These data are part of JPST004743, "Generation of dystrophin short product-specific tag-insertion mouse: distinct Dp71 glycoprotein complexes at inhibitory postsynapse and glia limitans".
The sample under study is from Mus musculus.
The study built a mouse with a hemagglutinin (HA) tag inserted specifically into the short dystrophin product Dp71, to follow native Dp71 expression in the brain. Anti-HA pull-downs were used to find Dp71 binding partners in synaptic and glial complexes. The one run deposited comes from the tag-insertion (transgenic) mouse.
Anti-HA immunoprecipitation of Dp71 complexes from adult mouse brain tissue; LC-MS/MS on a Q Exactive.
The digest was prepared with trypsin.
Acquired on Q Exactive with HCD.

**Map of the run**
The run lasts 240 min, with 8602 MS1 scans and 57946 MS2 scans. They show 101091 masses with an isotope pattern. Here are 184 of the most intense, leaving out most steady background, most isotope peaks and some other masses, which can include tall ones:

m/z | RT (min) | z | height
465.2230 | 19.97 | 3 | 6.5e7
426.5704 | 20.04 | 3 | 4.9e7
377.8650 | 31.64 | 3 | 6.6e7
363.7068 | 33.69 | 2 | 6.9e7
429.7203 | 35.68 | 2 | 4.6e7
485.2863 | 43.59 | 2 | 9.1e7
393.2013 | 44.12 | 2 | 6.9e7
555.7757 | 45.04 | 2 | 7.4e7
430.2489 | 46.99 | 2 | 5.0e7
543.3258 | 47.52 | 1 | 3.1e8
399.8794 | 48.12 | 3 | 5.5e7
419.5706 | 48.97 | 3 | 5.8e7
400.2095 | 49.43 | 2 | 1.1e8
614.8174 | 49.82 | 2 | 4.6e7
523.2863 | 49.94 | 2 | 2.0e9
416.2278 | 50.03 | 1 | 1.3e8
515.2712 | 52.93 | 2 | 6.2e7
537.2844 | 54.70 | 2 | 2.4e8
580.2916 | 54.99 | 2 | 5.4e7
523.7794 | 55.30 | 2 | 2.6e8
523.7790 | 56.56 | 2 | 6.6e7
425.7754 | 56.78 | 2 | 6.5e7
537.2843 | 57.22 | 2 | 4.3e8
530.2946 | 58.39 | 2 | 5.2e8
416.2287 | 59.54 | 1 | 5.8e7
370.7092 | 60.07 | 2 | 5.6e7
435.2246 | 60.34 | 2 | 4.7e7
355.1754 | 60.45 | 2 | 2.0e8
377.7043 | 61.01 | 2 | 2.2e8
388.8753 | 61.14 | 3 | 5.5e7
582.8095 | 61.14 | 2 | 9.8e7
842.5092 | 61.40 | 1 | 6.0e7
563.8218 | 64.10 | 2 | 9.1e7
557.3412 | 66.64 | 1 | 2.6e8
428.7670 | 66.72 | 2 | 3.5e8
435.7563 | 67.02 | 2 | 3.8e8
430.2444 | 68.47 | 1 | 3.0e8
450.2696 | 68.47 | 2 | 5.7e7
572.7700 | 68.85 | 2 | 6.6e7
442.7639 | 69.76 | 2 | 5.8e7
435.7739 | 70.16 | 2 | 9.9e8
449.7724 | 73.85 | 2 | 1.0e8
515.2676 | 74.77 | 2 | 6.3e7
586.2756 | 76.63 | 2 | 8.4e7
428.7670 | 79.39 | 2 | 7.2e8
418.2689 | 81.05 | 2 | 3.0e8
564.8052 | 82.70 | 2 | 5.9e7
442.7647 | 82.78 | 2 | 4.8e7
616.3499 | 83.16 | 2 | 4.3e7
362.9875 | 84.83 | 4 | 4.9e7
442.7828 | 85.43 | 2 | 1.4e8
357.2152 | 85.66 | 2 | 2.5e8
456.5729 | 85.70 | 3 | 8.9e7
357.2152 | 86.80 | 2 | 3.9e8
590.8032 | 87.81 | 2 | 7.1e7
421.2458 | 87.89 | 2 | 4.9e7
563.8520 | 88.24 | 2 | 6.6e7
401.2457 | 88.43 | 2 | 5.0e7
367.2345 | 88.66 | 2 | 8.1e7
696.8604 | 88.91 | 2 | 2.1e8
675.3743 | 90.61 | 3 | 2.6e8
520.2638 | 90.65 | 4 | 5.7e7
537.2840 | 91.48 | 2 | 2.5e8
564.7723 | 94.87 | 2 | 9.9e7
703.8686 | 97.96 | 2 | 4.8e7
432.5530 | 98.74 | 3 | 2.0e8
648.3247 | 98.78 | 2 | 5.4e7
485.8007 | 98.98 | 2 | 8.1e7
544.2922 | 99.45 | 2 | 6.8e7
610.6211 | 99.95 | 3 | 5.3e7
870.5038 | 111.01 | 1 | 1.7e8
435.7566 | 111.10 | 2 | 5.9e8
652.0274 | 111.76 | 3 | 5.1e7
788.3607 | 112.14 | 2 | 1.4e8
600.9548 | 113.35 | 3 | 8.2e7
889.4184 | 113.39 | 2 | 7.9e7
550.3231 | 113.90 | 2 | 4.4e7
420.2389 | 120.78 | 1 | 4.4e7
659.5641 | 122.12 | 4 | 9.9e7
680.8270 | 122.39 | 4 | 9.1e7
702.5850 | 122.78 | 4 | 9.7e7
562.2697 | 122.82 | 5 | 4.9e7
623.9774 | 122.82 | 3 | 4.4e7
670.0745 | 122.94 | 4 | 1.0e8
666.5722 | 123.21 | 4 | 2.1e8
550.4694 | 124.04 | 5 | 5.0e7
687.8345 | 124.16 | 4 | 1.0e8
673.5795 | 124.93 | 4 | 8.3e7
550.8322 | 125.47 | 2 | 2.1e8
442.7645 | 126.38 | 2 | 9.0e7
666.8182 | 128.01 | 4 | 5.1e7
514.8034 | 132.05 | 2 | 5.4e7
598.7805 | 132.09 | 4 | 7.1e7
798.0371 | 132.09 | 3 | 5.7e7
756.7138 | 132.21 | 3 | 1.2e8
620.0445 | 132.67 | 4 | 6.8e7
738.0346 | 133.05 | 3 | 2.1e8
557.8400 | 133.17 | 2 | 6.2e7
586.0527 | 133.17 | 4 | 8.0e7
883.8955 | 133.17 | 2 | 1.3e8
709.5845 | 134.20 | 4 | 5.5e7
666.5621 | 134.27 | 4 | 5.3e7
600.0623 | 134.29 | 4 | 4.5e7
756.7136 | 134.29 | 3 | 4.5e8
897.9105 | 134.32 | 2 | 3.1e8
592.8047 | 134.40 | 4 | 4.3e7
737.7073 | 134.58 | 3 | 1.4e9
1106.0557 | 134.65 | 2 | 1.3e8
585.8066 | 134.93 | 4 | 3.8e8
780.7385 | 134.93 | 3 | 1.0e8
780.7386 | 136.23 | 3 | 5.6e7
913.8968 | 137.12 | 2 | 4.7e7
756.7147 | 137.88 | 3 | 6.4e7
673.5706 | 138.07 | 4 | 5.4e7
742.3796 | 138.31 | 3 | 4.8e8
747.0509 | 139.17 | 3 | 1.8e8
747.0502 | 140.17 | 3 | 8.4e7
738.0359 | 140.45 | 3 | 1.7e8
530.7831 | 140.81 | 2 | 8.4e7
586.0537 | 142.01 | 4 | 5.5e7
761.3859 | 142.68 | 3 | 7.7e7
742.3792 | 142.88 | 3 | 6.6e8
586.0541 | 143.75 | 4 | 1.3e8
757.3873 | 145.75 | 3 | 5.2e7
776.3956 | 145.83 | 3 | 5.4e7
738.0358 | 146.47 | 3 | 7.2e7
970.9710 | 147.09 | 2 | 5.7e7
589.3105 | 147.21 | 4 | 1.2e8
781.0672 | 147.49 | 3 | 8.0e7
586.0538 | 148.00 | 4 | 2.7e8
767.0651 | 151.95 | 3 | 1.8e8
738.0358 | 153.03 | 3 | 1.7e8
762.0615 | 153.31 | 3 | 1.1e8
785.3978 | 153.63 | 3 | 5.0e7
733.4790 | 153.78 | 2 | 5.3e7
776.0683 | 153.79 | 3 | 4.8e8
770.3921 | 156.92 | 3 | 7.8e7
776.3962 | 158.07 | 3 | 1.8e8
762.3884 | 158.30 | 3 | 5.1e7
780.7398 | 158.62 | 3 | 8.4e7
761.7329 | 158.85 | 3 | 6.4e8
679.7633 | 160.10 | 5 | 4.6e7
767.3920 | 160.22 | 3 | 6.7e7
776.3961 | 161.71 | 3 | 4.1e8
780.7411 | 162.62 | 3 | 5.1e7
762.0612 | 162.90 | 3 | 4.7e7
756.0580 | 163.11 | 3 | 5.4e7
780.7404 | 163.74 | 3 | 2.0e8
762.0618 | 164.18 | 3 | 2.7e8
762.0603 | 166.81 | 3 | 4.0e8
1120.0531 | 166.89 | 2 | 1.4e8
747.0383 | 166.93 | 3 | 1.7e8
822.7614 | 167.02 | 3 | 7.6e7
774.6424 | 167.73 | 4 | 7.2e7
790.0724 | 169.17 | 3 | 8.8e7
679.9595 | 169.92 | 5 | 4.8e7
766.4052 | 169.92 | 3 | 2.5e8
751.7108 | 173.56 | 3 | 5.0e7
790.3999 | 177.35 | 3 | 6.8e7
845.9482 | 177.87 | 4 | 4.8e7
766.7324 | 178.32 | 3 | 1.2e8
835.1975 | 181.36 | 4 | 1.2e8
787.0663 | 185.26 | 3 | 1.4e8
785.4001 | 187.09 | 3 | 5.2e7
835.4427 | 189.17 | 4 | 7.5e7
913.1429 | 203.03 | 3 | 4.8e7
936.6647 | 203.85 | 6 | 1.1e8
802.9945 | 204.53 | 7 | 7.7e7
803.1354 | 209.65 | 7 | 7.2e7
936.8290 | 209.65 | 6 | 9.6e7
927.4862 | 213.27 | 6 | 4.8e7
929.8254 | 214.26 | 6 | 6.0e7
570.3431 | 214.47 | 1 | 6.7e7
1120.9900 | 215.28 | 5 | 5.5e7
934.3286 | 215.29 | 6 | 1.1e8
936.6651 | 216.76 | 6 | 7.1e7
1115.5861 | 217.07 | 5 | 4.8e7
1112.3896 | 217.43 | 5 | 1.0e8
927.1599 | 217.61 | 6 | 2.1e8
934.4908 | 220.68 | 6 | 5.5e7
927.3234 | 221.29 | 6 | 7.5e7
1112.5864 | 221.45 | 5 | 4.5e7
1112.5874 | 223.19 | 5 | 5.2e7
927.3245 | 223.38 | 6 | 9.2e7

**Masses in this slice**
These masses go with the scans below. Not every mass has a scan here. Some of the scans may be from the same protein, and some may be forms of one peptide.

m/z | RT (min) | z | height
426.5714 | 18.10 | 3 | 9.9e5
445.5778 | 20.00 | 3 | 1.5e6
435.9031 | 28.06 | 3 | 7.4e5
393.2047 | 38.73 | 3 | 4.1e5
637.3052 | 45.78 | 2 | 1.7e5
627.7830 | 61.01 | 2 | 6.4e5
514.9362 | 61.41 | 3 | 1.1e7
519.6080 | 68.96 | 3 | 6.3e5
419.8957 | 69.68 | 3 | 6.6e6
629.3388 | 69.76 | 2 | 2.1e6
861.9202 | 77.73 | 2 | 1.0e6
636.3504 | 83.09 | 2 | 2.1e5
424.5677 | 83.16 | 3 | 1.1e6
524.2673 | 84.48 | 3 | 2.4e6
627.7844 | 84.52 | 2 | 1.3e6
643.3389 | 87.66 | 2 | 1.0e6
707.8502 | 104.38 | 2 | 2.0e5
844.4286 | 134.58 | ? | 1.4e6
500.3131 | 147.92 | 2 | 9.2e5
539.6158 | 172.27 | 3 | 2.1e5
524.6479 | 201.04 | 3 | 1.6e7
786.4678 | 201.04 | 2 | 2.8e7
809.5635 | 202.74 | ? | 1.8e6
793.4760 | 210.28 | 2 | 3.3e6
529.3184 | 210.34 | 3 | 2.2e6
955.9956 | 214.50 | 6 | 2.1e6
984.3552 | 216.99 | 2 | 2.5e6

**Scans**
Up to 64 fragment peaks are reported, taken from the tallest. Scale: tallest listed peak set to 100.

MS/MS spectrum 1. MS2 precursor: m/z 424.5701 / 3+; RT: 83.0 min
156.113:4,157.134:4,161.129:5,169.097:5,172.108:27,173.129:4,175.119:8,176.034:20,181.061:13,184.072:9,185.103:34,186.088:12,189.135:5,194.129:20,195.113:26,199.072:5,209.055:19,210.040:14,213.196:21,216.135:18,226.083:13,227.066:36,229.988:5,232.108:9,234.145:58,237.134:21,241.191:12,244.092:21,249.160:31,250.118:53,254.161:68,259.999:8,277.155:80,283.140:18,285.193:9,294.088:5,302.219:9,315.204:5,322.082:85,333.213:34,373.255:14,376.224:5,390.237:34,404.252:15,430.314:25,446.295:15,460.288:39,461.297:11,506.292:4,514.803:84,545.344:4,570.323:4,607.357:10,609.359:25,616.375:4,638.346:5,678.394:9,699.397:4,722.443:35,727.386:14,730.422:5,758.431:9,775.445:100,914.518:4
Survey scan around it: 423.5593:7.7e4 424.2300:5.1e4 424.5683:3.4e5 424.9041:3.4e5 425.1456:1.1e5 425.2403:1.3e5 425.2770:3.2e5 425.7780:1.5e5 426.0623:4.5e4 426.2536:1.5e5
Interpretation: DQPRPAFSAIR[Methyl]
Match probability: 90%
Protein: Complement C1q subcomponent subunit A (C1qa, P98086)
Ions assigned: 172.11 is y1-NH3 | 189.14 is y1 | 226.08 is b2-H2O | 227.07 is b2-NH3 | 244.09 is b2 | 285.19 is y2-NH3 | 302.22 is y2 | 373.26 is y3 | 460.29 is y4 | 506.29 is y9-NH3²⁺ | 514.80 is y9²⁺ | 570.32 is y10-NH3²⁺ | 607.36 is y5 | 678.39 is y6 | 775.45 is y7 | 914.52 is y8-NH3

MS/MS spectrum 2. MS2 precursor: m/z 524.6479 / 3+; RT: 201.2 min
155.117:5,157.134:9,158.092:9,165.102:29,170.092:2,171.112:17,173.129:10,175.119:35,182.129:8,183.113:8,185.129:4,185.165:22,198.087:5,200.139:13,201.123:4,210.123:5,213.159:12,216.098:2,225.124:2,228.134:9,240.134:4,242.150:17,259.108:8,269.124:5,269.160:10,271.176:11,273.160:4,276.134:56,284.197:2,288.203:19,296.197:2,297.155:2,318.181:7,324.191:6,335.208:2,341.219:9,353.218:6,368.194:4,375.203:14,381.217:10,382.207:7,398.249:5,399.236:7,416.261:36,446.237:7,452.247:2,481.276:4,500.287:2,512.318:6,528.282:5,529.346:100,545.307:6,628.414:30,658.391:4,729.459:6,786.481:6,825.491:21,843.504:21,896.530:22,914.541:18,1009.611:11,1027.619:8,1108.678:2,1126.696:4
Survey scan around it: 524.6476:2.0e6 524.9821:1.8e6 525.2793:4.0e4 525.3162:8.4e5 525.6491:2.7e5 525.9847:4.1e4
Interpretation: GLFQVLAGGTVLQLR
Match probability: 99%
Protein: Complement C1q subcomponent subunit A (C1qa, P98086)
Ions assigned: 157.13 is internal LA-CO | 158.09 is y1-NH3 | 171.11 is b2 | 173.13 is internal TV-CO | 175.12 is y1 | 183.11 is internal TV-H2O | 185.13 is internal LA | 185.17 is internal VL-CO | 198.09 is internal GGT-H2O | 200.14 is internal QV-CO | 201.12 is internal TV | 213.16 is internal VL | 216.10 is internal GGT | 228.13 is internal QV | 242.15 is internal LQ | 271.18 is y2-NH3 | 276.13 is internal FQ | 284.20 is internal VLA | 288.20 is y2 | 318.18 is b3 | 341.22 is internal QVL | 375.20 is internal FQV | 398.25 is y3-H2O | 399.24 is y3-NH3 | 416.26 is y3 | 446.24 is b4 | 512.32 is y4-NH3 | 528.28 is b5-NH3 | 529.35 is y4 | 545.31 is b5 | 628.41 is y5 | 658.39 is b6 | 729.46 is y6 | 786.48 is y7 | 825.49 is y8-H2O | 843.50 is y8 | 896.53 is y9-H2O | 914.54 is y9 | 1009.61 is y10-H2O | 1027.62 is y10 | 1108.68 is y11-H2O | 1126.70 is y11

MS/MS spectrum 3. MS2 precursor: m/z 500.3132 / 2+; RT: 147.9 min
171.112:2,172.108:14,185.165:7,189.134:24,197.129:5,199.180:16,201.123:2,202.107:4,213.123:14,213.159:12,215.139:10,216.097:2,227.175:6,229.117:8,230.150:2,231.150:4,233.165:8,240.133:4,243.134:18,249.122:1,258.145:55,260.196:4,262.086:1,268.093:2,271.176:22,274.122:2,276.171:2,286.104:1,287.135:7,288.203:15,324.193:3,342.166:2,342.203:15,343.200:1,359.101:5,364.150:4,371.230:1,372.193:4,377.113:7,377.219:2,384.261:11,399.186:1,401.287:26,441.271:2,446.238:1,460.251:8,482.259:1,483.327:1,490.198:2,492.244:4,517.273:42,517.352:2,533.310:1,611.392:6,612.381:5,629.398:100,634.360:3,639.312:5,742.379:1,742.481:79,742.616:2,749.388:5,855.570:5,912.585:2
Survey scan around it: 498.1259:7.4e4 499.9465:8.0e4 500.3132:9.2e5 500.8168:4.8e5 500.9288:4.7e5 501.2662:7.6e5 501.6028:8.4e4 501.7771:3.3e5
Interpretation: EKLVEILR
Match probability: 70%
Protein: ATP-dependent RNA helicase DDX4 (Ddx4, Q61496), if the peptide is right
Ions assigned: 185.17 is internal LV-CO | 199.18 is internal IL-CO | 201.12 is internal VE-CO | 213.16 is internal LV | 215.14 is internal EI-CO | 227.18 is internal IL | 229.12 is internal VE | 230.15 is a2 | 240.13 is b2-H2O | 243.13 is internal EI | 258.15 is b2 | 271.18 is y2-NH3 | 288.20 is y2 | 324.19 is internal LVE-H2O | 342.20 is internal LVE | 371.23 is b3 | 384.26 is y3-NH3 | 401.29 is y3 | 611.39 is y5-H2O | 629.40 is y5 | 742.48 is y6
Apparently also in the isolation window: KFTDFIDTC[Carbamidomethyl]LIK (3+, m/z 500.93): 260.20 is y2 | 276.17 is b2 | 377.22 is b3 | 492.24 is b4 | 533.31 is y4 | 634.36 is y5 | 639.31 is b5 | 749.39 is y6

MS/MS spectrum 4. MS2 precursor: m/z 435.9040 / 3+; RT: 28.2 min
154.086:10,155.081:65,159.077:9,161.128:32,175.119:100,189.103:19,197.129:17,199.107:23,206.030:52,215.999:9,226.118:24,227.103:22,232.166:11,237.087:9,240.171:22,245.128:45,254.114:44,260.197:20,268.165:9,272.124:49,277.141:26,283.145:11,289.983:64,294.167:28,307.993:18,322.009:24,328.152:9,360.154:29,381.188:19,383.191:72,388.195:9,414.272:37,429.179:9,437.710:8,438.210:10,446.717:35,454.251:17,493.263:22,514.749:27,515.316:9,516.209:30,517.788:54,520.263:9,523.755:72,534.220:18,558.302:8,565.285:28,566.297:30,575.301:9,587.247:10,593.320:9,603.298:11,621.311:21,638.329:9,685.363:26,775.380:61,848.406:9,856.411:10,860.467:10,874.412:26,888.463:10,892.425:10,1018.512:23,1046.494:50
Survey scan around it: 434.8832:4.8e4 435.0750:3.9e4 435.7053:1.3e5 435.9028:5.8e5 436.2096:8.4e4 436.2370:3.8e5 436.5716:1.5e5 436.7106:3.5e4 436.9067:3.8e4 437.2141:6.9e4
Interpretation: [Formyl]-KDHRPETPGIK
Match probability: 70%
Could also be: K[Formyl]DHRPETPGIK 15%
The site of the modification is ambiguous.
Protein: PH and SEC7 domain-containing protein 3 (Psd3, Q2PFD7)
Ions assigned, taking the likeliest candidate: 254.11 is b2-H2O | 260.20 is y2 | 268.17 is internal PGI | 272.12 is b2 | 283.15 is b4²⁺ | 328.15 is internal PET | 381.19 is a3 | 414.27 is y4 | 437.71 is b7-H2O²⁺ | 438.21 is b7-NH3²⁺ | 446.72 is b7²⁺ | 514.75 is b9-H2O²⁺ | 515.32 is y5 | 517.79 is y9²⁺ | 520.26 is internal HRPE | 523.76 is b9²⁺ | 565.29 is b4 | 566.30 is y10-H2O²⁺ | 575.30 is y10²⁺ | 874.41 is b7-H2O | 892.43 is b7 | 1018.51 is a9 | 1046.49 is b9

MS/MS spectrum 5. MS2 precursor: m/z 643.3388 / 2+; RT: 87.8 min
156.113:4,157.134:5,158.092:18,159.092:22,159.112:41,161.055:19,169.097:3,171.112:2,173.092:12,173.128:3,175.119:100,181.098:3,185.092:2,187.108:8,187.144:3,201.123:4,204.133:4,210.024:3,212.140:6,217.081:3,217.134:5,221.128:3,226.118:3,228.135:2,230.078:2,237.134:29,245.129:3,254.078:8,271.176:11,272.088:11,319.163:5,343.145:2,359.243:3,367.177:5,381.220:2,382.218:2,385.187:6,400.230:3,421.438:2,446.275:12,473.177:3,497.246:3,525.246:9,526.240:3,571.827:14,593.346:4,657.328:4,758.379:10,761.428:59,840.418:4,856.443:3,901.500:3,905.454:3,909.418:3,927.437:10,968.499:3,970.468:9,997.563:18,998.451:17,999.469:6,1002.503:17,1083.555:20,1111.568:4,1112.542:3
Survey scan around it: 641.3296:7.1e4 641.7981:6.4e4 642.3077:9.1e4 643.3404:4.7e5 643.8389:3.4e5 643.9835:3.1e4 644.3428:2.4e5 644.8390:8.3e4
Interpretation: [Formyl]-DQPRPAFSAIR
Match probability: 85%
Protein: Complement C1q subcomponent subunit A (C1qa, P98086)
Ions assigned: 158.09 is y1-NH3 | 169.10 is internal PA | 175.12 is y1 | 226.12 is internal QP | 254.08 is b2-H2O | 271.18 is y2-NH3 | 272.09 is b2 | 359.24 is y3 | 381.22 is y7²⁺ | 446.28 is y4 | 497.25 is a4 | 525.25 is b4 | 571.83 is y10²⁺ | 593.35 is y5 | 761.43 is y7 | 909.42 is b8-H2O | 927.44 is b8 | 997.56 is y9-NH3 | 998.45 is b9 | 1111.57 is b10

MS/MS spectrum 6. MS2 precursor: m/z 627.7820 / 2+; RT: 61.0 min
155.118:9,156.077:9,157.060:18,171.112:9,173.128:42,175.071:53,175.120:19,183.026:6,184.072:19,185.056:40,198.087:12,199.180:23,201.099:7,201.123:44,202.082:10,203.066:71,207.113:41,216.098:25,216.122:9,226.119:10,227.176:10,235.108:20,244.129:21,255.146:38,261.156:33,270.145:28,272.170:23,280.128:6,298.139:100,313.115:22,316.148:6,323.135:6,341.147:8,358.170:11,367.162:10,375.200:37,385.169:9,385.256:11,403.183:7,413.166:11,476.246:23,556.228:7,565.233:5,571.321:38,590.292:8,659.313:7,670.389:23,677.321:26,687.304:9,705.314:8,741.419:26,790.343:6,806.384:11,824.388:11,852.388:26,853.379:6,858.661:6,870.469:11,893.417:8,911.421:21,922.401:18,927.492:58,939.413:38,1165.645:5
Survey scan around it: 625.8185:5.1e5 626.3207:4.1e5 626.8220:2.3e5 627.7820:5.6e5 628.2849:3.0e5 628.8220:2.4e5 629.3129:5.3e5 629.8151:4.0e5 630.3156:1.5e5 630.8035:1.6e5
Interpretation: DSLSFS[Formyl]NTNNK
Match probability: 45%
Could also be: DSLS[Formyl]FSNTNNK 40%
The site of the modification is ambiguous.
Protein: Complement C1q subcomponent subunit A (C1qa, P98086)
Ions assigned, taking the likeliest candidate: 175.07 is a2 | 185.06 is b2-H2O | 203.07 is b2 | 244.13 is y2-NH3 | 261.16 is y2 | 298.14 is b3-H2O | 316.15 is b3 | 358.17 is y3-NH3 | 375.20 is y3 | 385.17 is b4-H2O | 403.18 is b4 | 476.25 is y4 | 590.29 is y5 | 687.30 is y6-H2O | 705.31 is y6 | 852.39 is y7 | 922.40 is y8-NH3 | 939.41 is y8

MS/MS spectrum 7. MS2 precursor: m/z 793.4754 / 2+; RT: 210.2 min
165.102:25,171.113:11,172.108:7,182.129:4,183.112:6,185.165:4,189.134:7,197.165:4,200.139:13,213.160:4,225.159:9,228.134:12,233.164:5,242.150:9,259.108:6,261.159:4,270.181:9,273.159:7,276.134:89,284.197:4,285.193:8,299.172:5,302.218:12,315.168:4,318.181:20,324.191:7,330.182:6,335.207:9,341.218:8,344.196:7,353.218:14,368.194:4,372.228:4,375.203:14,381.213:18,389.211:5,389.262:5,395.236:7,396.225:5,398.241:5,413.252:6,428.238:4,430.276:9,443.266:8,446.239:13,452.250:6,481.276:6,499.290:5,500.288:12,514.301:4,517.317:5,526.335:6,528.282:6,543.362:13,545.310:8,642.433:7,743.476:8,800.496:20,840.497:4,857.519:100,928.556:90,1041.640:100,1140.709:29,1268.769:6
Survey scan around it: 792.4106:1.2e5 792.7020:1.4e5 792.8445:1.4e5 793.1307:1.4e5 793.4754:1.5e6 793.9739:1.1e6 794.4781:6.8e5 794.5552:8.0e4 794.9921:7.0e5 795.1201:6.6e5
Relative to scan 2, the neutral mass is about 14.01 Da heavier. The peaks in common include that scan's b2, b3, b4 and b5. Moved by the same mass: that scan's y1 to 189.13, y2 to 302.22, y3 to 430.28, y4 to 543.36, y5 to 642.43.
Interpretation: GLFQVLAGGTVLQLR[Methyl]
Match probability: 90%
Protein: Complement C1q subcomponent subunit A (C1qa, P98086)
Ions assigned: 171.11 is b2 | 172.11 is y1-NH3 | 185.17 is internal VL-CO | 189.13 is y1 | 200.14 is internal QV-CO | 213.16 is internal VL | 228.13 is internal QV | 233.16 is internal LF-CO | 242.15 is internal LQ | 261.16 is internal LF | 276.13 is internal FQ | 284.20 is internal VLA | 285.19 is y2-NH3 | 299.17 is internal LAGG | 302.22 is y2 | 315.17 is internal GGTV | 318.18 is b3 | 341.22 is internal QVL | 375.20 is internal FQV | 413.25 is y3-NH3 | 430.28 is y3 | 446.24 is b4 | 526.34 is y4-NH3 | 528.28 is b5-NH3 | 543.36 is y4 | 545.31 is b5 | 642.43 is y5 | 743.48 is y6 | 800.50 is y7 | 840.50 is y8-NH3 | 857.52 is y8 | 928.56 is y9 | 1041.64 is y10 | 1140.71 is y11 | 1268.77 is y12

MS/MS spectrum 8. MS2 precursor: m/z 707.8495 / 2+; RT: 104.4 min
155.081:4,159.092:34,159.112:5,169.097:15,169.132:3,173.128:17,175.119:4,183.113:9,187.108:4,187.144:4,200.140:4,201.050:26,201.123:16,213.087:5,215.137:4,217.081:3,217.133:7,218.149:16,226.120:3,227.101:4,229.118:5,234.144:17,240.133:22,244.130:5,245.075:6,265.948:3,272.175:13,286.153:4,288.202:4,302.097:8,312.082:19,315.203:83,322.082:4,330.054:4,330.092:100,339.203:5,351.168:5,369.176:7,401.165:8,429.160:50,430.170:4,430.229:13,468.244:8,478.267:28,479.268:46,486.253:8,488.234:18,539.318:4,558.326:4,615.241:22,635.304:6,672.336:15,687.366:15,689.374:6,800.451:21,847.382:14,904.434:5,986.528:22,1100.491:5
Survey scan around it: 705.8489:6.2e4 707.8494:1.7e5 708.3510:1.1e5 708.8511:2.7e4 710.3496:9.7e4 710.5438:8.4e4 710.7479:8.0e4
Interpretation: [Formyl]-GDEVWIEKDPAK
Match probability: 90%
Protein: Complement C1q subcomponent subunit A (C1qa, P98086)
Ions assigned: 159.09 is imm. W | 169.10 is internal PA | 200.14 is y2-H2O | 201.05 is b2 | 201.12 is y2-NH3 | 213.09 is internal DP | 217.08 is internal DE-CO | 218.15 is y2 | 229.12 is internal EV | 244.13 is internal KD | 245.08 is internal DE | 286.15 is internal VW | 302.10 is a3 | 312.08 is b3-H2O | 315.20 is y3 | 330.09 is b3 | 401.17 is a4 | 429.16 is b4 | 430.23 is y4 | 486.25 is internal IEKD | 558.33 is y5 | 615.24 is b5 | 687.37 is y6 | 800.45 is y7 | 986.53 is y8 | 1100.49 is b9

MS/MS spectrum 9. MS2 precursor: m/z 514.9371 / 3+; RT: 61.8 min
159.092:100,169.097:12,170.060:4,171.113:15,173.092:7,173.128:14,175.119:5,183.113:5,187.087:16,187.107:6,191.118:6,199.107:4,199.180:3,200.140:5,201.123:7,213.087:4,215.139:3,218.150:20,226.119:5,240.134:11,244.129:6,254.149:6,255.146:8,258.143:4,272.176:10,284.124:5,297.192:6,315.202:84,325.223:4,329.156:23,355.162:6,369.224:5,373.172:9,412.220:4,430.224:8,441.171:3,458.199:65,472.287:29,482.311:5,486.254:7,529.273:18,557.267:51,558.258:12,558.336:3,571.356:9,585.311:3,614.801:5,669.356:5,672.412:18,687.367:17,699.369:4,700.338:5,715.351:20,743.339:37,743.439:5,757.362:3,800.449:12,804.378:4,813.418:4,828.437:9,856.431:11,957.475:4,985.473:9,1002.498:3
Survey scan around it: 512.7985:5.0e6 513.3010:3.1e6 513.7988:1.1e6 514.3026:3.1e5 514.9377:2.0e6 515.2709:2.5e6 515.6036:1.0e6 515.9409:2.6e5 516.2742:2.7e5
Against scan 8, the neutral mass is about 128.11 Da heavier. Recurring here: scan 8's y2, y3, y6 and y7. Shifted by that mass: that scan's b2 to 329.16 (b3 here), b3 to 458.20 (b4 here), b4 to 557.27 (b5 here), b5 to 743.34 (b6 here).
Interpretation: RGDEVWIEKDPAK
Match probability: 99%
Protein: Complement C1q subcomponent subunit A (C1qa, P98086)
Ions assigned: 159.09 is imm. W | 169.10 is internal PA | 200.14 is y2-H2O | 201.12 is y2-NH3 | 213.09 is internal DP | 218.15 is y2 | 240.13 is internal EK-H2O | 244.13 is internal KD | 258.14 is internal EK | 284.12 is internal DPA | 297.19 is y3-H2O | 315.20 is y3 | 329.16 is b3 | 355.16 is internal EKD-H2O | 373.17 is internal EKD | 412.22 is y4-H2O | 441.17 is b4-NH3 | 458.20 is b4 | 486.25 is internal IEKD | 529.27 is a5 | 557.27 is b5 | 614.80 is b10²⁺ | 669.36 is y6-H2O | 687.37 is y6 | 715.35 is a6 | 743.34 is b6 | 800.45 is y7 | 828.44 is a7 | 856.43 is b7 | 957.48 is a8 | 985.47 is b8

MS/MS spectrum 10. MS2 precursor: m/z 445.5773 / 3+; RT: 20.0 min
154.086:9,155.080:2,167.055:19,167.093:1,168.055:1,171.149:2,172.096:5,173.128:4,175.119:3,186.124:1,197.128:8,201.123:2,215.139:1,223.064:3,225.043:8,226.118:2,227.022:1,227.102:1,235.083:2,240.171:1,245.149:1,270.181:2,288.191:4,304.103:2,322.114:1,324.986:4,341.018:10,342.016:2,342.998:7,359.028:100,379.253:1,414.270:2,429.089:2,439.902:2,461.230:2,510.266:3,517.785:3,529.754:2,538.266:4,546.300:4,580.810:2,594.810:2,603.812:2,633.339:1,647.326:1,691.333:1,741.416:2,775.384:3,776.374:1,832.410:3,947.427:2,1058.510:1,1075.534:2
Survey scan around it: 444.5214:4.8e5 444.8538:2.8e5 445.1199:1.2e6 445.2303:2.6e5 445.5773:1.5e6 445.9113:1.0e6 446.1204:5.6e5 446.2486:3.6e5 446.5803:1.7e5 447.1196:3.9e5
Interpretation: KDH[Carbamidomethyl]RPETPGIK
Match probability: 30%
Protein: PH and SEC7 domain-containing protein 3 (Psd3, Q2PFD7), if the peptide is right
Ions assigned: 226.12 is b2-H2O | 227.10 is b2-NH3 | 414.27 is y4 | 439.90 is parent-NH3³⁺ | 461.23 is b7²⁺ | 529.75 is b9-NH3²⁺ | 538.27 is b9²⁺ | 546.30 is y9²⁺ | 594.81 is b10²⁺ | 603.81 is y10²⁺ | 741.42 is y7 | 1058.51 is b9-NH3 | 1075.53 is b9

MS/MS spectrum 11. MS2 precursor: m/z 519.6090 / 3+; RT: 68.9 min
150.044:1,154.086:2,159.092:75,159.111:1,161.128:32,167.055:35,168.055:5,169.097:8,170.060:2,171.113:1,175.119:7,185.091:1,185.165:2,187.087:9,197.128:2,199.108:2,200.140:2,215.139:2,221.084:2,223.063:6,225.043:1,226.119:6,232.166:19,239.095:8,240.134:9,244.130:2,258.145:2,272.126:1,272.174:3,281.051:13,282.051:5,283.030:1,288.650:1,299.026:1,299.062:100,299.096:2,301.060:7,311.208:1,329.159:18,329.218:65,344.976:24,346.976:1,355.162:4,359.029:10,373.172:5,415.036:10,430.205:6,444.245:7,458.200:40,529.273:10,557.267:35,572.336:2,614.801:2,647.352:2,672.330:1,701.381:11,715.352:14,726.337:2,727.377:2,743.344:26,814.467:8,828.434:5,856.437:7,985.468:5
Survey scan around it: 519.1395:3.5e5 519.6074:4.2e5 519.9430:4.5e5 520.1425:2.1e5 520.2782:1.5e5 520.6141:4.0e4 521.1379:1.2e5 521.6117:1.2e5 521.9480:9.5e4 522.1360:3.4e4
Interpretation: not identified

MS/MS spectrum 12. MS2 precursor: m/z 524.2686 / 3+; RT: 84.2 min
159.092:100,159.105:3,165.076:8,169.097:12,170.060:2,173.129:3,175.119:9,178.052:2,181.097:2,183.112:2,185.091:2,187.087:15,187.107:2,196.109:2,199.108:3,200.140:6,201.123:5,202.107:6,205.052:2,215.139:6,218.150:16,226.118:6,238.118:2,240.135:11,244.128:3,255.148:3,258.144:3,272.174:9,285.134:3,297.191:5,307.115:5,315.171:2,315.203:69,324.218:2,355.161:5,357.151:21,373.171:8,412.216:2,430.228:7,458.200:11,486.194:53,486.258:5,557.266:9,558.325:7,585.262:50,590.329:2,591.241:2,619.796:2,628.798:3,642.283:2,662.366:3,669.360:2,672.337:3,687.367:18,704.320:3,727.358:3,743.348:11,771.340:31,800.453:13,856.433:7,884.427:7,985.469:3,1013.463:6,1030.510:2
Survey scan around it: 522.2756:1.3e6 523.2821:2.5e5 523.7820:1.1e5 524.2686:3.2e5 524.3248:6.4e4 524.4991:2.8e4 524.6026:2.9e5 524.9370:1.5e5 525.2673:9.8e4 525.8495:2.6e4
Compared with scan 9, this peptide measures about 27.99 Da heavier. The peaks in common include that scan's y2, y3, y6 and y7. Moved by the same mass: scan 9's b3 to 357.15, b4 to 486.19, b5 to 585.26, b6 to 771.34, b7 to 884.43.
Interpretation: [Formyl]-RGDEVWIEKDPAK
Match probability: 85%
Protein: Complement C1q subcomponent subunit A (C1qa, P98086)
Ions assigned: 159.09 is imm. W | 169.10 is internal PA | 200.14 is y2-H2O | 201.12 is y2-NH3 | 218.15 is y2 | 240.14 is internal EK-H2O | 244.13 is internal KD | 258.14 is internal EK | 297.19 is y3-H2O | 315.20 is y3 | 355.16 is internal EKD-H2O | 357.15 is b3 | 373.17 is internal EKD | 412.22 is y4-H2O | 430.23 is y4 | 458.20 is a4 | 486.19 is b4 | 486.26 is internal IEKD | 557.27 is a5 | 558.33 is y5 | 585.26 is b5 | 619.80 is b10-H2O²⁺ | 628.80 is b10²⁺ | 669.36 is y6-H2O | 687.37 is y6 | 743.35 is a6 | 771.34 is b6 | 800.45 is y7 | 856.43 is a7 | 884.43 is b7 | 985.47 is a8 | 1013.46 is b8

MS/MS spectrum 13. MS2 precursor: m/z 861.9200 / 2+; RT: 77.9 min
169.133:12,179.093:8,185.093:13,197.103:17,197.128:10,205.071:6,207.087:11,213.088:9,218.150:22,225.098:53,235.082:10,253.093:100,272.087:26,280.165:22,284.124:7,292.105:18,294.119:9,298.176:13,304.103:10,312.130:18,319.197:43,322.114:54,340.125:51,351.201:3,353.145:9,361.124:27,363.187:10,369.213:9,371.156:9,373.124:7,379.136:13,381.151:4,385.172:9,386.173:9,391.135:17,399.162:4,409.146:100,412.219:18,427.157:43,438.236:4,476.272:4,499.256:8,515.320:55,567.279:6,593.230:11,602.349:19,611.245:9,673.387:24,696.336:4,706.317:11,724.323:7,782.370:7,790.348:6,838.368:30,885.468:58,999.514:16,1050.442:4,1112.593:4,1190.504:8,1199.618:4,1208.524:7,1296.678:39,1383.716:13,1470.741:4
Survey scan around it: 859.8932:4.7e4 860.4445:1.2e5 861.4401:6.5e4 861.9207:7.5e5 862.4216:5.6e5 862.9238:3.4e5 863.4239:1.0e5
Interpretation: [Formyl]-SHSSPSLNPDASPVTAK
Match probability: 85%
Protein: PH and SEC7 domain-containing protein 3 (Psd3, Q2PFD7)
Ions assigned: 169.13 is internal PV-CO | 185.09 is internal SP | 197.13 is internal PV | 213.09 is internal PD | 218.15 is y2 | 225.10 is a2 | 235.08 is b2-H2O | 253.09 is b2 | 280.17 is internal PSL-H2O | 284.12 is internal PDA | 298.18 is internal PSL | 312.13 is a3 | 319.20 is y3 | 322.11 is b3-H2O | 340.13 is b3 | 369.21 is internal PVTA | 371.16 is internal PDAS | 399.16 is a4 | 409.15 is b4-H2O | 412.22 is internal PSLN | 427.16 is b4 | 515.32 is y5 | 567.28 is internal PDASPV | 593.23 is b6-H2O | 602.35 is y6 | 611.25 is b6 | 673.39 is y7 | 706.32 is b7-H2O | 724.32 is b7 | 838.37 is b8 | 885.47 is y9 | 999.51 is y10 | 1050.44 is b10 | 1112.59 is y11 | 1190.50 is b12-H2O | 1199.62 is y12 | 1208.52 is b12 | 1296.68 is y13 | 1383.72 is y14 | 1470.74 is y15

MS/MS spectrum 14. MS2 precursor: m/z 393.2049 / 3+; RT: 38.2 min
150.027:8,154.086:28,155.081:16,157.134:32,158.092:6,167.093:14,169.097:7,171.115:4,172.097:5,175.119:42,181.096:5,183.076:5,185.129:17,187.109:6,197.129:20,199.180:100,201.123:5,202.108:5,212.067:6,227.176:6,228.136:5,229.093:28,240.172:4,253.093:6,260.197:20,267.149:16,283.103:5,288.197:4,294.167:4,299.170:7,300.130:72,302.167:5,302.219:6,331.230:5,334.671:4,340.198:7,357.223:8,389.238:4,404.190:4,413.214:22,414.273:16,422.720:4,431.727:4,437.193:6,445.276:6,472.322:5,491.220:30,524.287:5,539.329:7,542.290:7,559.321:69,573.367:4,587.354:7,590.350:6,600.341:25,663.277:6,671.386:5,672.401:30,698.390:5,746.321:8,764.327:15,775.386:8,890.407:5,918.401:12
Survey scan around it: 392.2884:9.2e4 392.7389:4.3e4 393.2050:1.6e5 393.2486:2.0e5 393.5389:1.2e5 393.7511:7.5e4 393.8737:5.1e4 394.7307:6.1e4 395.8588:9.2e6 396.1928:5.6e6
Interpretation: no confident match

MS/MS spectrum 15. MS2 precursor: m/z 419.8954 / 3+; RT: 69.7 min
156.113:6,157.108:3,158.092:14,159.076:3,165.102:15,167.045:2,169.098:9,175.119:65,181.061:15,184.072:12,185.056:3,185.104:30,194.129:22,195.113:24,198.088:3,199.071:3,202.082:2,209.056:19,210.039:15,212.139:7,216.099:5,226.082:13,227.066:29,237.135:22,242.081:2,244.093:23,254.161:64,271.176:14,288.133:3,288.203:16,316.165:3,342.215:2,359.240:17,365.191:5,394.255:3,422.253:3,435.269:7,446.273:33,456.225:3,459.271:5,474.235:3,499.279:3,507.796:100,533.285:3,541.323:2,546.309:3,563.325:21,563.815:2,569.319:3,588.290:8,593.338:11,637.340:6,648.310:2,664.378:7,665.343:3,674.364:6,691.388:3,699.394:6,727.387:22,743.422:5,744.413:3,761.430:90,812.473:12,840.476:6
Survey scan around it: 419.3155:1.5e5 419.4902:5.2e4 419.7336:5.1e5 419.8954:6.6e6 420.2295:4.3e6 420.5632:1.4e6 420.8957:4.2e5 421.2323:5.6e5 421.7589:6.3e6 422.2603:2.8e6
Compared with scan 1, this peptide measures about 14.02 Da lighter. Recurring here: that scan's b2. Shifted by that mass: scan 1's y2 to 288.20, y3 to 359.24, y4 to 446.27, y5 to 593.34, y6 to 664.38.
Interpretation: DQPRPAFSAIR
Match probability: 99%
Protein: Complement C1q subcomponent subunit A (C1qa, P98086)
Ions assigned: 157.11 is y1-H2O | 158.09 is y1-NH3 | 159.08 is internal SA | 169.10 is internal PA | 175.12 is y1 | 216.10 is a2 | 226.08 is b2-H2O | 227.07 is b2-NH3 | 244.09 is b2 | 254.16 is internal PR | 271.18 is y2-NH3 | 288.20 is y2 | 316.17 is internal PAF | 342.22 is y3-NH3 | 359.24 is y3 | 422.25 is internal PRPA | 446.27 is y4 | 459.27 is y8²⁺ | 474.24 is internal PAFSA | 499.28 is y9-NH3²⁺ | 507.80 is y9²⁺ | 569.32 is internal PRPAF | 593.34 is y5 | 637.34 is a6 | 648.31 is b6-NH3 | 664.38 is y6 | 665.34 is b6 | 743.42 is y7-H2O | 761.43 is y7

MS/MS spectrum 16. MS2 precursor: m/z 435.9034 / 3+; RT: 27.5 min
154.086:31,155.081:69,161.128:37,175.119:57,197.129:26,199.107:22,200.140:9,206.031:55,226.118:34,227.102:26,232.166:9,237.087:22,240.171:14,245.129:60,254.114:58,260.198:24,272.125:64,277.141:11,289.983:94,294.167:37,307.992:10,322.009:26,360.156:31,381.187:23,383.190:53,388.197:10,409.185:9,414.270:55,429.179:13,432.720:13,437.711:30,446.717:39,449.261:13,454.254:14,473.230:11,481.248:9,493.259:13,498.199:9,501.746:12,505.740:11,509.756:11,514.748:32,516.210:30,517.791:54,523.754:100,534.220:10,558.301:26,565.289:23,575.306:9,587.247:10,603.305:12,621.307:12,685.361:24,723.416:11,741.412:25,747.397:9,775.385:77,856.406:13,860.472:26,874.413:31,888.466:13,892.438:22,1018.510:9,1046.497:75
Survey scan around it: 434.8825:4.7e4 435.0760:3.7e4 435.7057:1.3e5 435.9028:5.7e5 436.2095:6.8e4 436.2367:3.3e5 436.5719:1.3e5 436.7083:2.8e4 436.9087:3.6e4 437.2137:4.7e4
Interpretation: [Formyl]-KDHRPETPGIK
Match probability: 80%
Could also be: K[Formyl]DHRPETPGIK 10%
The site of the modification is ambiguous.
Protein: PH and SEC7 domain-containing protein 3 (Psd3, Q2PFD7)
Ions assigned, taking the likeliest candidate: 254.11 is b2-H2O | 260.20 is y2 | 272.13 is b2 | 381.19 is a3 | 409.19 is b3 | 414.27 is y4 | 437.71 is b7-H2O²⁺ | 446.72 is b7²⁺ | 449.26 is y8²⁺ | 514.75 is b9-H2O²⁺ | 517.79 is y9²⁺ | 523.75 is b9²⁺ | 565.29 is b4 | 575.31 is y10²⁺ | 723.42 is y7-H2O | 741.41 is y7 | 874.41 is b7-H2O | 892.44 is b7 | 1018.51 is a9 | 1046.50 is b9

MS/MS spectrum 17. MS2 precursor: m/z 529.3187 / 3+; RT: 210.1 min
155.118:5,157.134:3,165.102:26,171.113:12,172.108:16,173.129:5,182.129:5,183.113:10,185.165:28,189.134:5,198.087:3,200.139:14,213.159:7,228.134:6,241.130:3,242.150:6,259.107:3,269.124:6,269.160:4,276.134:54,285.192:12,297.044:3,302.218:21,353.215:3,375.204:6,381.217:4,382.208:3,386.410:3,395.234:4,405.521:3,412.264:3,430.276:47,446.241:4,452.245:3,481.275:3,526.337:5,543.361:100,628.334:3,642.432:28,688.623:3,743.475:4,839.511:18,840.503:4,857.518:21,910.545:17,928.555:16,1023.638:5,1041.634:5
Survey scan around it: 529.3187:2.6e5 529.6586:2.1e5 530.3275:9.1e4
The same neutral mass as scan 7, at another charge and at about the same time. The peaks in common include that scan's y2, y3, y4, y5, y6, y8, y9 and y10.
Interpretation: GLFQVLAGGTVLQLR[Methyl]
Match probability: 90%
Protein: Complement C1q subcomponent subunit A (C1qa, P98086)
Ions assigned: 171.11 is b2 | 172.11 is y1-NH3 | 185.17 is internal VL-CO | 189.13 is y1 | 200.14 is internal QV-CO | 213.16 is internal VL | 228.13 is internal QV | 242.15 is internal LQ | 276.13 is internal FQ | 285.19 is y2-NH3 | 302.22 is y2 | 375.20 is internal FQV | 412.26 is y3-H2O | 430.28 is y3 | 446.24 is b4 | 526.34 is y4-NH3 | 543.36 is y4 | 642.43 is y5 | 743.48 is y6 | 839.51 is y8-H2O | 857.52 is y8 | 910.55 is y9-H2O | 928.56 is y9 | 1023.64 is y10-H2O | 1041.63 is y10

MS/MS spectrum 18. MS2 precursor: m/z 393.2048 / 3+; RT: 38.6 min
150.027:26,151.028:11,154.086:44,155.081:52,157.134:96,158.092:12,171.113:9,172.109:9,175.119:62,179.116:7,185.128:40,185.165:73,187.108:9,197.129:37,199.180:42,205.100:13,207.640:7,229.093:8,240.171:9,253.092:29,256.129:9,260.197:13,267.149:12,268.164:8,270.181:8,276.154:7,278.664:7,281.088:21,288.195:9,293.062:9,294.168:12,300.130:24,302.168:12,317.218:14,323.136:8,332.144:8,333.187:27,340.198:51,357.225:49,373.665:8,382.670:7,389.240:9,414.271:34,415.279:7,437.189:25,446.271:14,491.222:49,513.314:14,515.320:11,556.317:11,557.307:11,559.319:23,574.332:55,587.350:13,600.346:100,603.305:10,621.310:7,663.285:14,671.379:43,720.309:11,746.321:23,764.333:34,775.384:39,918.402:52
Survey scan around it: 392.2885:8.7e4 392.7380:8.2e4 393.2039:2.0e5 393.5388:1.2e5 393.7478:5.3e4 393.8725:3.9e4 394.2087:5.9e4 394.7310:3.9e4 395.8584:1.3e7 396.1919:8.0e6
Interpretation: [Formyl]-DHRPETPGIK
Match probability: 45%
Protein: PH and SEC7 domain-containing protein 3 (Psd3, Q2PFD7), if the peptide is right
Ions assigned: 207.64 is y4²⁺ | 253.09 is a2 | 256.13 is internal TPG | 260.20 is y2 | 268.16 is internal PGI | 281.09 is b2 | 317.22 is y3 | 332.14 is b5²⁺ | 373.67 is b6-H2O²⁺ | 382.67 is b6²⁺ | 414.27 is y4 | 437.19 is b3 | 515.32 is y5 | 663.29 is b5 | 746.32 is b6-H2O | 764.33 is b6 | 918.40 is b8

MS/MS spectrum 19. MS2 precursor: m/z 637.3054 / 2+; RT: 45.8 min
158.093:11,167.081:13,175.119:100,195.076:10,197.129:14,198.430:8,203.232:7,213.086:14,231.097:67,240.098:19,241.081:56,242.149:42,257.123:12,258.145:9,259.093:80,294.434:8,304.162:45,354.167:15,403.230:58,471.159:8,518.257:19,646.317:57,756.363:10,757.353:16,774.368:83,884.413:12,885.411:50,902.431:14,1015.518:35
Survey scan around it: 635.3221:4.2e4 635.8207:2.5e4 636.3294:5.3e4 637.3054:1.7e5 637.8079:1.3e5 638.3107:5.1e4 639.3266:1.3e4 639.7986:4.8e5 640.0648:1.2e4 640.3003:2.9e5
Interpretation: EELQQQDVER
Match probability: 99%
Protein: CBP80/20-dependent translation initiation factor (Ctif, Q6PEE2)
Ions assigned: 158.09 is y1-NH3 | 175.12 is y1 | 231.10 is a2 | 241.08 is b2-H2O | 242.15 is internal LQ | 257.12 is internal QQ | 259.09 is b2 | 304.16 is y2 | 354.17 is b3-H2O | 403.23 is y3 | 518.26 is y4 | 646.32 is y5 | 757.35 is y6-NH3 | 774.37 is y6 | 885.41 is y7-NH3 | 902.43 is y7 | 1015.52 is y8

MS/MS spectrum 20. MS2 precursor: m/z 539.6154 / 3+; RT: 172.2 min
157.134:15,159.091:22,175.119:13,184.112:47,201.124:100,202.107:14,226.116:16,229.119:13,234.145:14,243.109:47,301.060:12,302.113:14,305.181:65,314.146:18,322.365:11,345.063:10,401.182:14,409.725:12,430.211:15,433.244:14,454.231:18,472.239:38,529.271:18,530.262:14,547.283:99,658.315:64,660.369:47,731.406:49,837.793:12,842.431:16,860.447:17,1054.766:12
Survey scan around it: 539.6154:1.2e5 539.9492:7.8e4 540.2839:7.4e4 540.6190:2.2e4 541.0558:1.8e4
Interpretation: DLKDWVEALNQASK
Match probability: 99%
Protein: Pleckstrin homology domain-containing family A member 2 (Plekha2, Q9ERS5)
Ions assigned: 159.09 is imm. W | 201.12 is a2 | 229.12 is b2 | 234.15 is y2 | 243.11 is internal NQ | 302.11 is internal DW | 305.18 is y3 | 314.15 is internal NQA | 401.18 is internal DWV | 430.21 is internal KDW | 433.24 is y4 | 454.23 is b4-H2O | 472.24 is b4 | 529.27 is y5-H2O | 530.26 is y5-NH3 | 547.28 is y5 | 658.32 is b5 | 660.37 is y6 | 731.41 is y7 | 842.43 is y8-H2O | 860.45 is y8

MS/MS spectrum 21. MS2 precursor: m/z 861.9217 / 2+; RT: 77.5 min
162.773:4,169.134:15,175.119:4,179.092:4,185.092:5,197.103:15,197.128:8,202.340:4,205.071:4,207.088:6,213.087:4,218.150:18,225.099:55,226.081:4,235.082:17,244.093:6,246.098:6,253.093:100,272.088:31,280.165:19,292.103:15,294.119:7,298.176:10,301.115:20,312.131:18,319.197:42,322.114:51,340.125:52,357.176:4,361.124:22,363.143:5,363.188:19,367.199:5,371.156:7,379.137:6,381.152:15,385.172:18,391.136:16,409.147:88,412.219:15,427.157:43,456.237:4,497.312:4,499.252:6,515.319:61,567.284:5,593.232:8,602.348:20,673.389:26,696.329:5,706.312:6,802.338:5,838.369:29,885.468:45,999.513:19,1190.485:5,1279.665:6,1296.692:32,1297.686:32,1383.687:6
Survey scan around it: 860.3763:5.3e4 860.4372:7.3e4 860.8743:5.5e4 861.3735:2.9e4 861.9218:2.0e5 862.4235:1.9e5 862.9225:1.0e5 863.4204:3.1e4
Same precursor as scan 13 and at about the same time. Recurring here: that scan's b8, y2, y3, y5, y6, y7, y9 and y10.
Interpretation: [Formyl]-SHSSPSLNPDASPVTAK
Match probability: 85%
Protein: PH and SEC7 domain-containing protein 3 (Psd3, Q2PFD7)
Ions assigned: 169.13 is internal PV-CO | 185.09 is internal SP | 197.13 is internal PV | 213.09 is internal PD | 218.15 is y2 | 225.10 is a2 | 235.08 is b2-H2O | 253.09 is b2 | 280.17 is internal PSL-H2O | 298.18 is internal PSL | 312.13 is a3 | 319.20 is y3 | 322.11 is b3-H2O | 340.13 is b3 | 371.16 is internal PDAS | 409.15 is b4-H2O | 412.22 is internal PSLN | 427.16 is b4 | 497.31 is y5-H2O | 515.32 is y5 | 593.23 is b6-H2O | 602.35 is y6 | 673.39 is y7 | 706.31 is b7-H2O | 838.37 is b8 | 885.47 is y9 | 999.51 is y10

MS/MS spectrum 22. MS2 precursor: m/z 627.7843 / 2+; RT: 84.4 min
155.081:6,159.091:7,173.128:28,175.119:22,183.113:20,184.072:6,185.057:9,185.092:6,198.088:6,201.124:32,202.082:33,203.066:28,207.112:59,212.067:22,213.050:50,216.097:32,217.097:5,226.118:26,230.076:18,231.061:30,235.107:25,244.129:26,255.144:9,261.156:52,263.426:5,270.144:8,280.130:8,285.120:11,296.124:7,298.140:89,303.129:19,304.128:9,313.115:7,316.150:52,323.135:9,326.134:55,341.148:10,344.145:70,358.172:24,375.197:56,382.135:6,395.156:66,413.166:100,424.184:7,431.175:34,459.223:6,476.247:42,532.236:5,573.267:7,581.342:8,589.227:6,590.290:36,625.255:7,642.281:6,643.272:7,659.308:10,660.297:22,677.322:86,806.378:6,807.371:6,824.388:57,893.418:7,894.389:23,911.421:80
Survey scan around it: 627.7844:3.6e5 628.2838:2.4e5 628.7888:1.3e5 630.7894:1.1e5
Interpretation: [Formyl]-DSLSFSNTNNK
Match probability: 90%
Protein: Complement C1q subcomponent subunit A (C1qa, P98086)
Ions assigned: 173.13 is internal SL-CO | 183.11 is internal SL-H2O | 184.07 is internal SN-H2O | 198.09 is internal NT-H2O | 201.12 is internal SL | 202.08 is internal SN | 203.07 is a2 | 207.11 is internal SF-CO | 213.05 is b2-H2O | 216.10 is internal NT | 217.10 is internal SF-H2O | 231.06 is b2 | 235.11 is internal SF | 244.13 is y2-NH3 | 261.16 is y2 | 285.12 is internal SNT-H2O | 303.13 is internal SNT | 316.15 is a3 | 326.13 is b3-H2O | 344.15 is b3 | 358.17 is y3-NH3 | 375.20 is y3 | 413.17 is b4-H2O | 431.18 is b4 | 459.22 is y4-NH3 | 476.25 is y4 | 573.27 is y5-NH3 | 590.29 is y5 | 659.31 is y6-H2O | 660.30 is y6-NH3 | 677.32 is y6 | 806.38 is y7-H2O | 807.37 is y7-NH3 | 824.39 is y7 | 893.42 is y8-H2O | 894.39 is y8-NH3 | 911.42 is y8

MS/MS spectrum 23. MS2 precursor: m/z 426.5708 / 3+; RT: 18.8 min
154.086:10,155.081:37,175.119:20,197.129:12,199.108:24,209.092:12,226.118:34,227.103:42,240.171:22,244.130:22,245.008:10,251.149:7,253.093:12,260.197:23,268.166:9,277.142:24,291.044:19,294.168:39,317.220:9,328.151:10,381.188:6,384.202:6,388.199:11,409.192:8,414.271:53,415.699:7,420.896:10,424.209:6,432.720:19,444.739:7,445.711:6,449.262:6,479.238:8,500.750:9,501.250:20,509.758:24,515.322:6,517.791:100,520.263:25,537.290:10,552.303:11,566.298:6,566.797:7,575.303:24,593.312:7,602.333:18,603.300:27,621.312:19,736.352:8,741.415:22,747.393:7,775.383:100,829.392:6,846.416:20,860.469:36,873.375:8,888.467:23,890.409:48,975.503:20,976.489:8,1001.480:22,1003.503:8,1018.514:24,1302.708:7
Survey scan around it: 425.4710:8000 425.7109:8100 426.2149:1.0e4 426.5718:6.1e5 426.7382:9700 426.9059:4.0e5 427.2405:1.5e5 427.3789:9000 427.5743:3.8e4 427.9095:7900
Interpretation: KDHRPETPGIK
Match probability: 99%
Protein: PH and SEC7 domain-containing protein 3 (Psd3, Q2PFD7)
Ions assigned: 155.08 is internal PG | 199.11 is internal TP | 226.12 is b2-H2O | 227.10 is b2-NH3 | 244.13 is b2 | 253.09 is internal DH | 260.20 is y2 | 268.17 is internal PGI | 294.17 is internal HR | 317.22 is y3 | 328.15 is internal PET | 381.19 is b3 | 409.19 is internal DHR | 414.27 is y4 | 420.90 is parent-NH3³⁺ | 424.21 is b7-NH3²⁺ | 432.72 is b7²⁺ | 449.26 is y8²⁺ | 500.75 is b9-H2O²⁺ | 509.76 is b9²⁺ | 515.32 is y5 | 517.79 is y9²⁺ | 520.26 is b4-NH3 | 537.29 is b4 | 566.30 is b10²⁺ | 566.80 is y10-NH3²⁺ | 575.30 is y10²⁺ | 741.42 is y7 | 846.42 is b7-H2O | 1001.48 is b9-NH3 | 1018.51 is b9

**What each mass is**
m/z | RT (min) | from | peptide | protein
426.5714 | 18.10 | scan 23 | KDHRPETPGIK | Psd3
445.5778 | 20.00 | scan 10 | KDH[Carbamidomethyl]RPETPGIK (only a guess) | Psd3, if the peptide is right
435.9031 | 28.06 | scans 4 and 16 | [Formyl]-KDHRPETPGIK (site uncertain) | Psd3
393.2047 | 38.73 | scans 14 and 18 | [Formyl]-DHRPETPGIK (only a guess) | Psd3, if the peptide is right
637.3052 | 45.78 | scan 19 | EELQQQDVER | Ctif
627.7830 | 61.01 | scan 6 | DSLSFS[Formyl]NTNNK (site uncertain) | C1qa
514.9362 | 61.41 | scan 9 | RGDEVWIEKDPAK | C1qa
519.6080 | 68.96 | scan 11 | unassigned | -
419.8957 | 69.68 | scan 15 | DQPRPAFSAIR | C1qa
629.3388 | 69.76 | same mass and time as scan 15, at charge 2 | DQPRPAFSAIR | C1qa
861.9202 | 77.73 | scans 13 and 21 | [Formyl]-SHSSPSLNPDASPVTAK | Psd3
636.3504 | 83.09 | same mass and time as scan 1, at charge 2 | DQPRPAFSAIR[Methyl] | C1qa
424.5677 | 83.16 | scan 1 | DQPRPAFSAIR[Methyl] | C1qa
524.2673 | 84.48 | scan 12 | [Formyl]-RGDEVWIEKDPAK | C1qa
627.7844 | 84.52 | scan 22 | [Formyl]-DSLSFSNTNNK | C1qa
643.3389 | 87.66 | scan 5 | [Formyl]-DQPRPAFSAIR | C1qa
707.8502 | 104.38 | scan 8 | [Formyl]-GDEVWIEKDPAK | C1qa
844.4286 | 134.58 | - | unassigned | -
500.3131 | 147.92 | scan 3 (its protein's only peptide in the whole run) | EKLVEILR (uncertain) | Ddx4, if the peptide is right (rests on one peptide)
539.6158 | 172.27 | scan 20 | DLKDWVEALNQASK | Plekha2
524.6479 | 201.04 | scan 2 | GLFQVLAGGTVLQLR | C1qa
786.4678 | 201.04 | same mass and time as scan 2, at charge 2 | GLFQVLAGGTVLQLR | C1qa
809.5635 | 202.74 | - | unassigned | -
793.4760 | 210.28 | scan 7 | GLFQVLAGGTVLQLR[Methyl] | C1qa
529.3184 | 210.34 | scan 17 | GLFQVLAGGTVLQLR[Methyl] | C1qa
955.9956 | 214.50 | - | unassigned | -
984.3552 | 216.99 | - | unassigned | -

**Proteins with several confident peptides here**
- Scans 1, 2, 5, 6, 7, 8, 9, 12, 15, 17 and 22: 5 peptides of Complement C1q subcomponent subunit A (C1qa, P98086). These scans cover residues 111-121 and 185-223 of its 245 residues.
- Scans 4, 13, 16, 21 and 23: 2 peptides of PH and SEC7 domain-containing protein 3 (Psd3, Q2PFD7). These scans cover residues 998-1014 and 1023-1033 of its 1037 residues. Scans 10 and 18 may belong here too.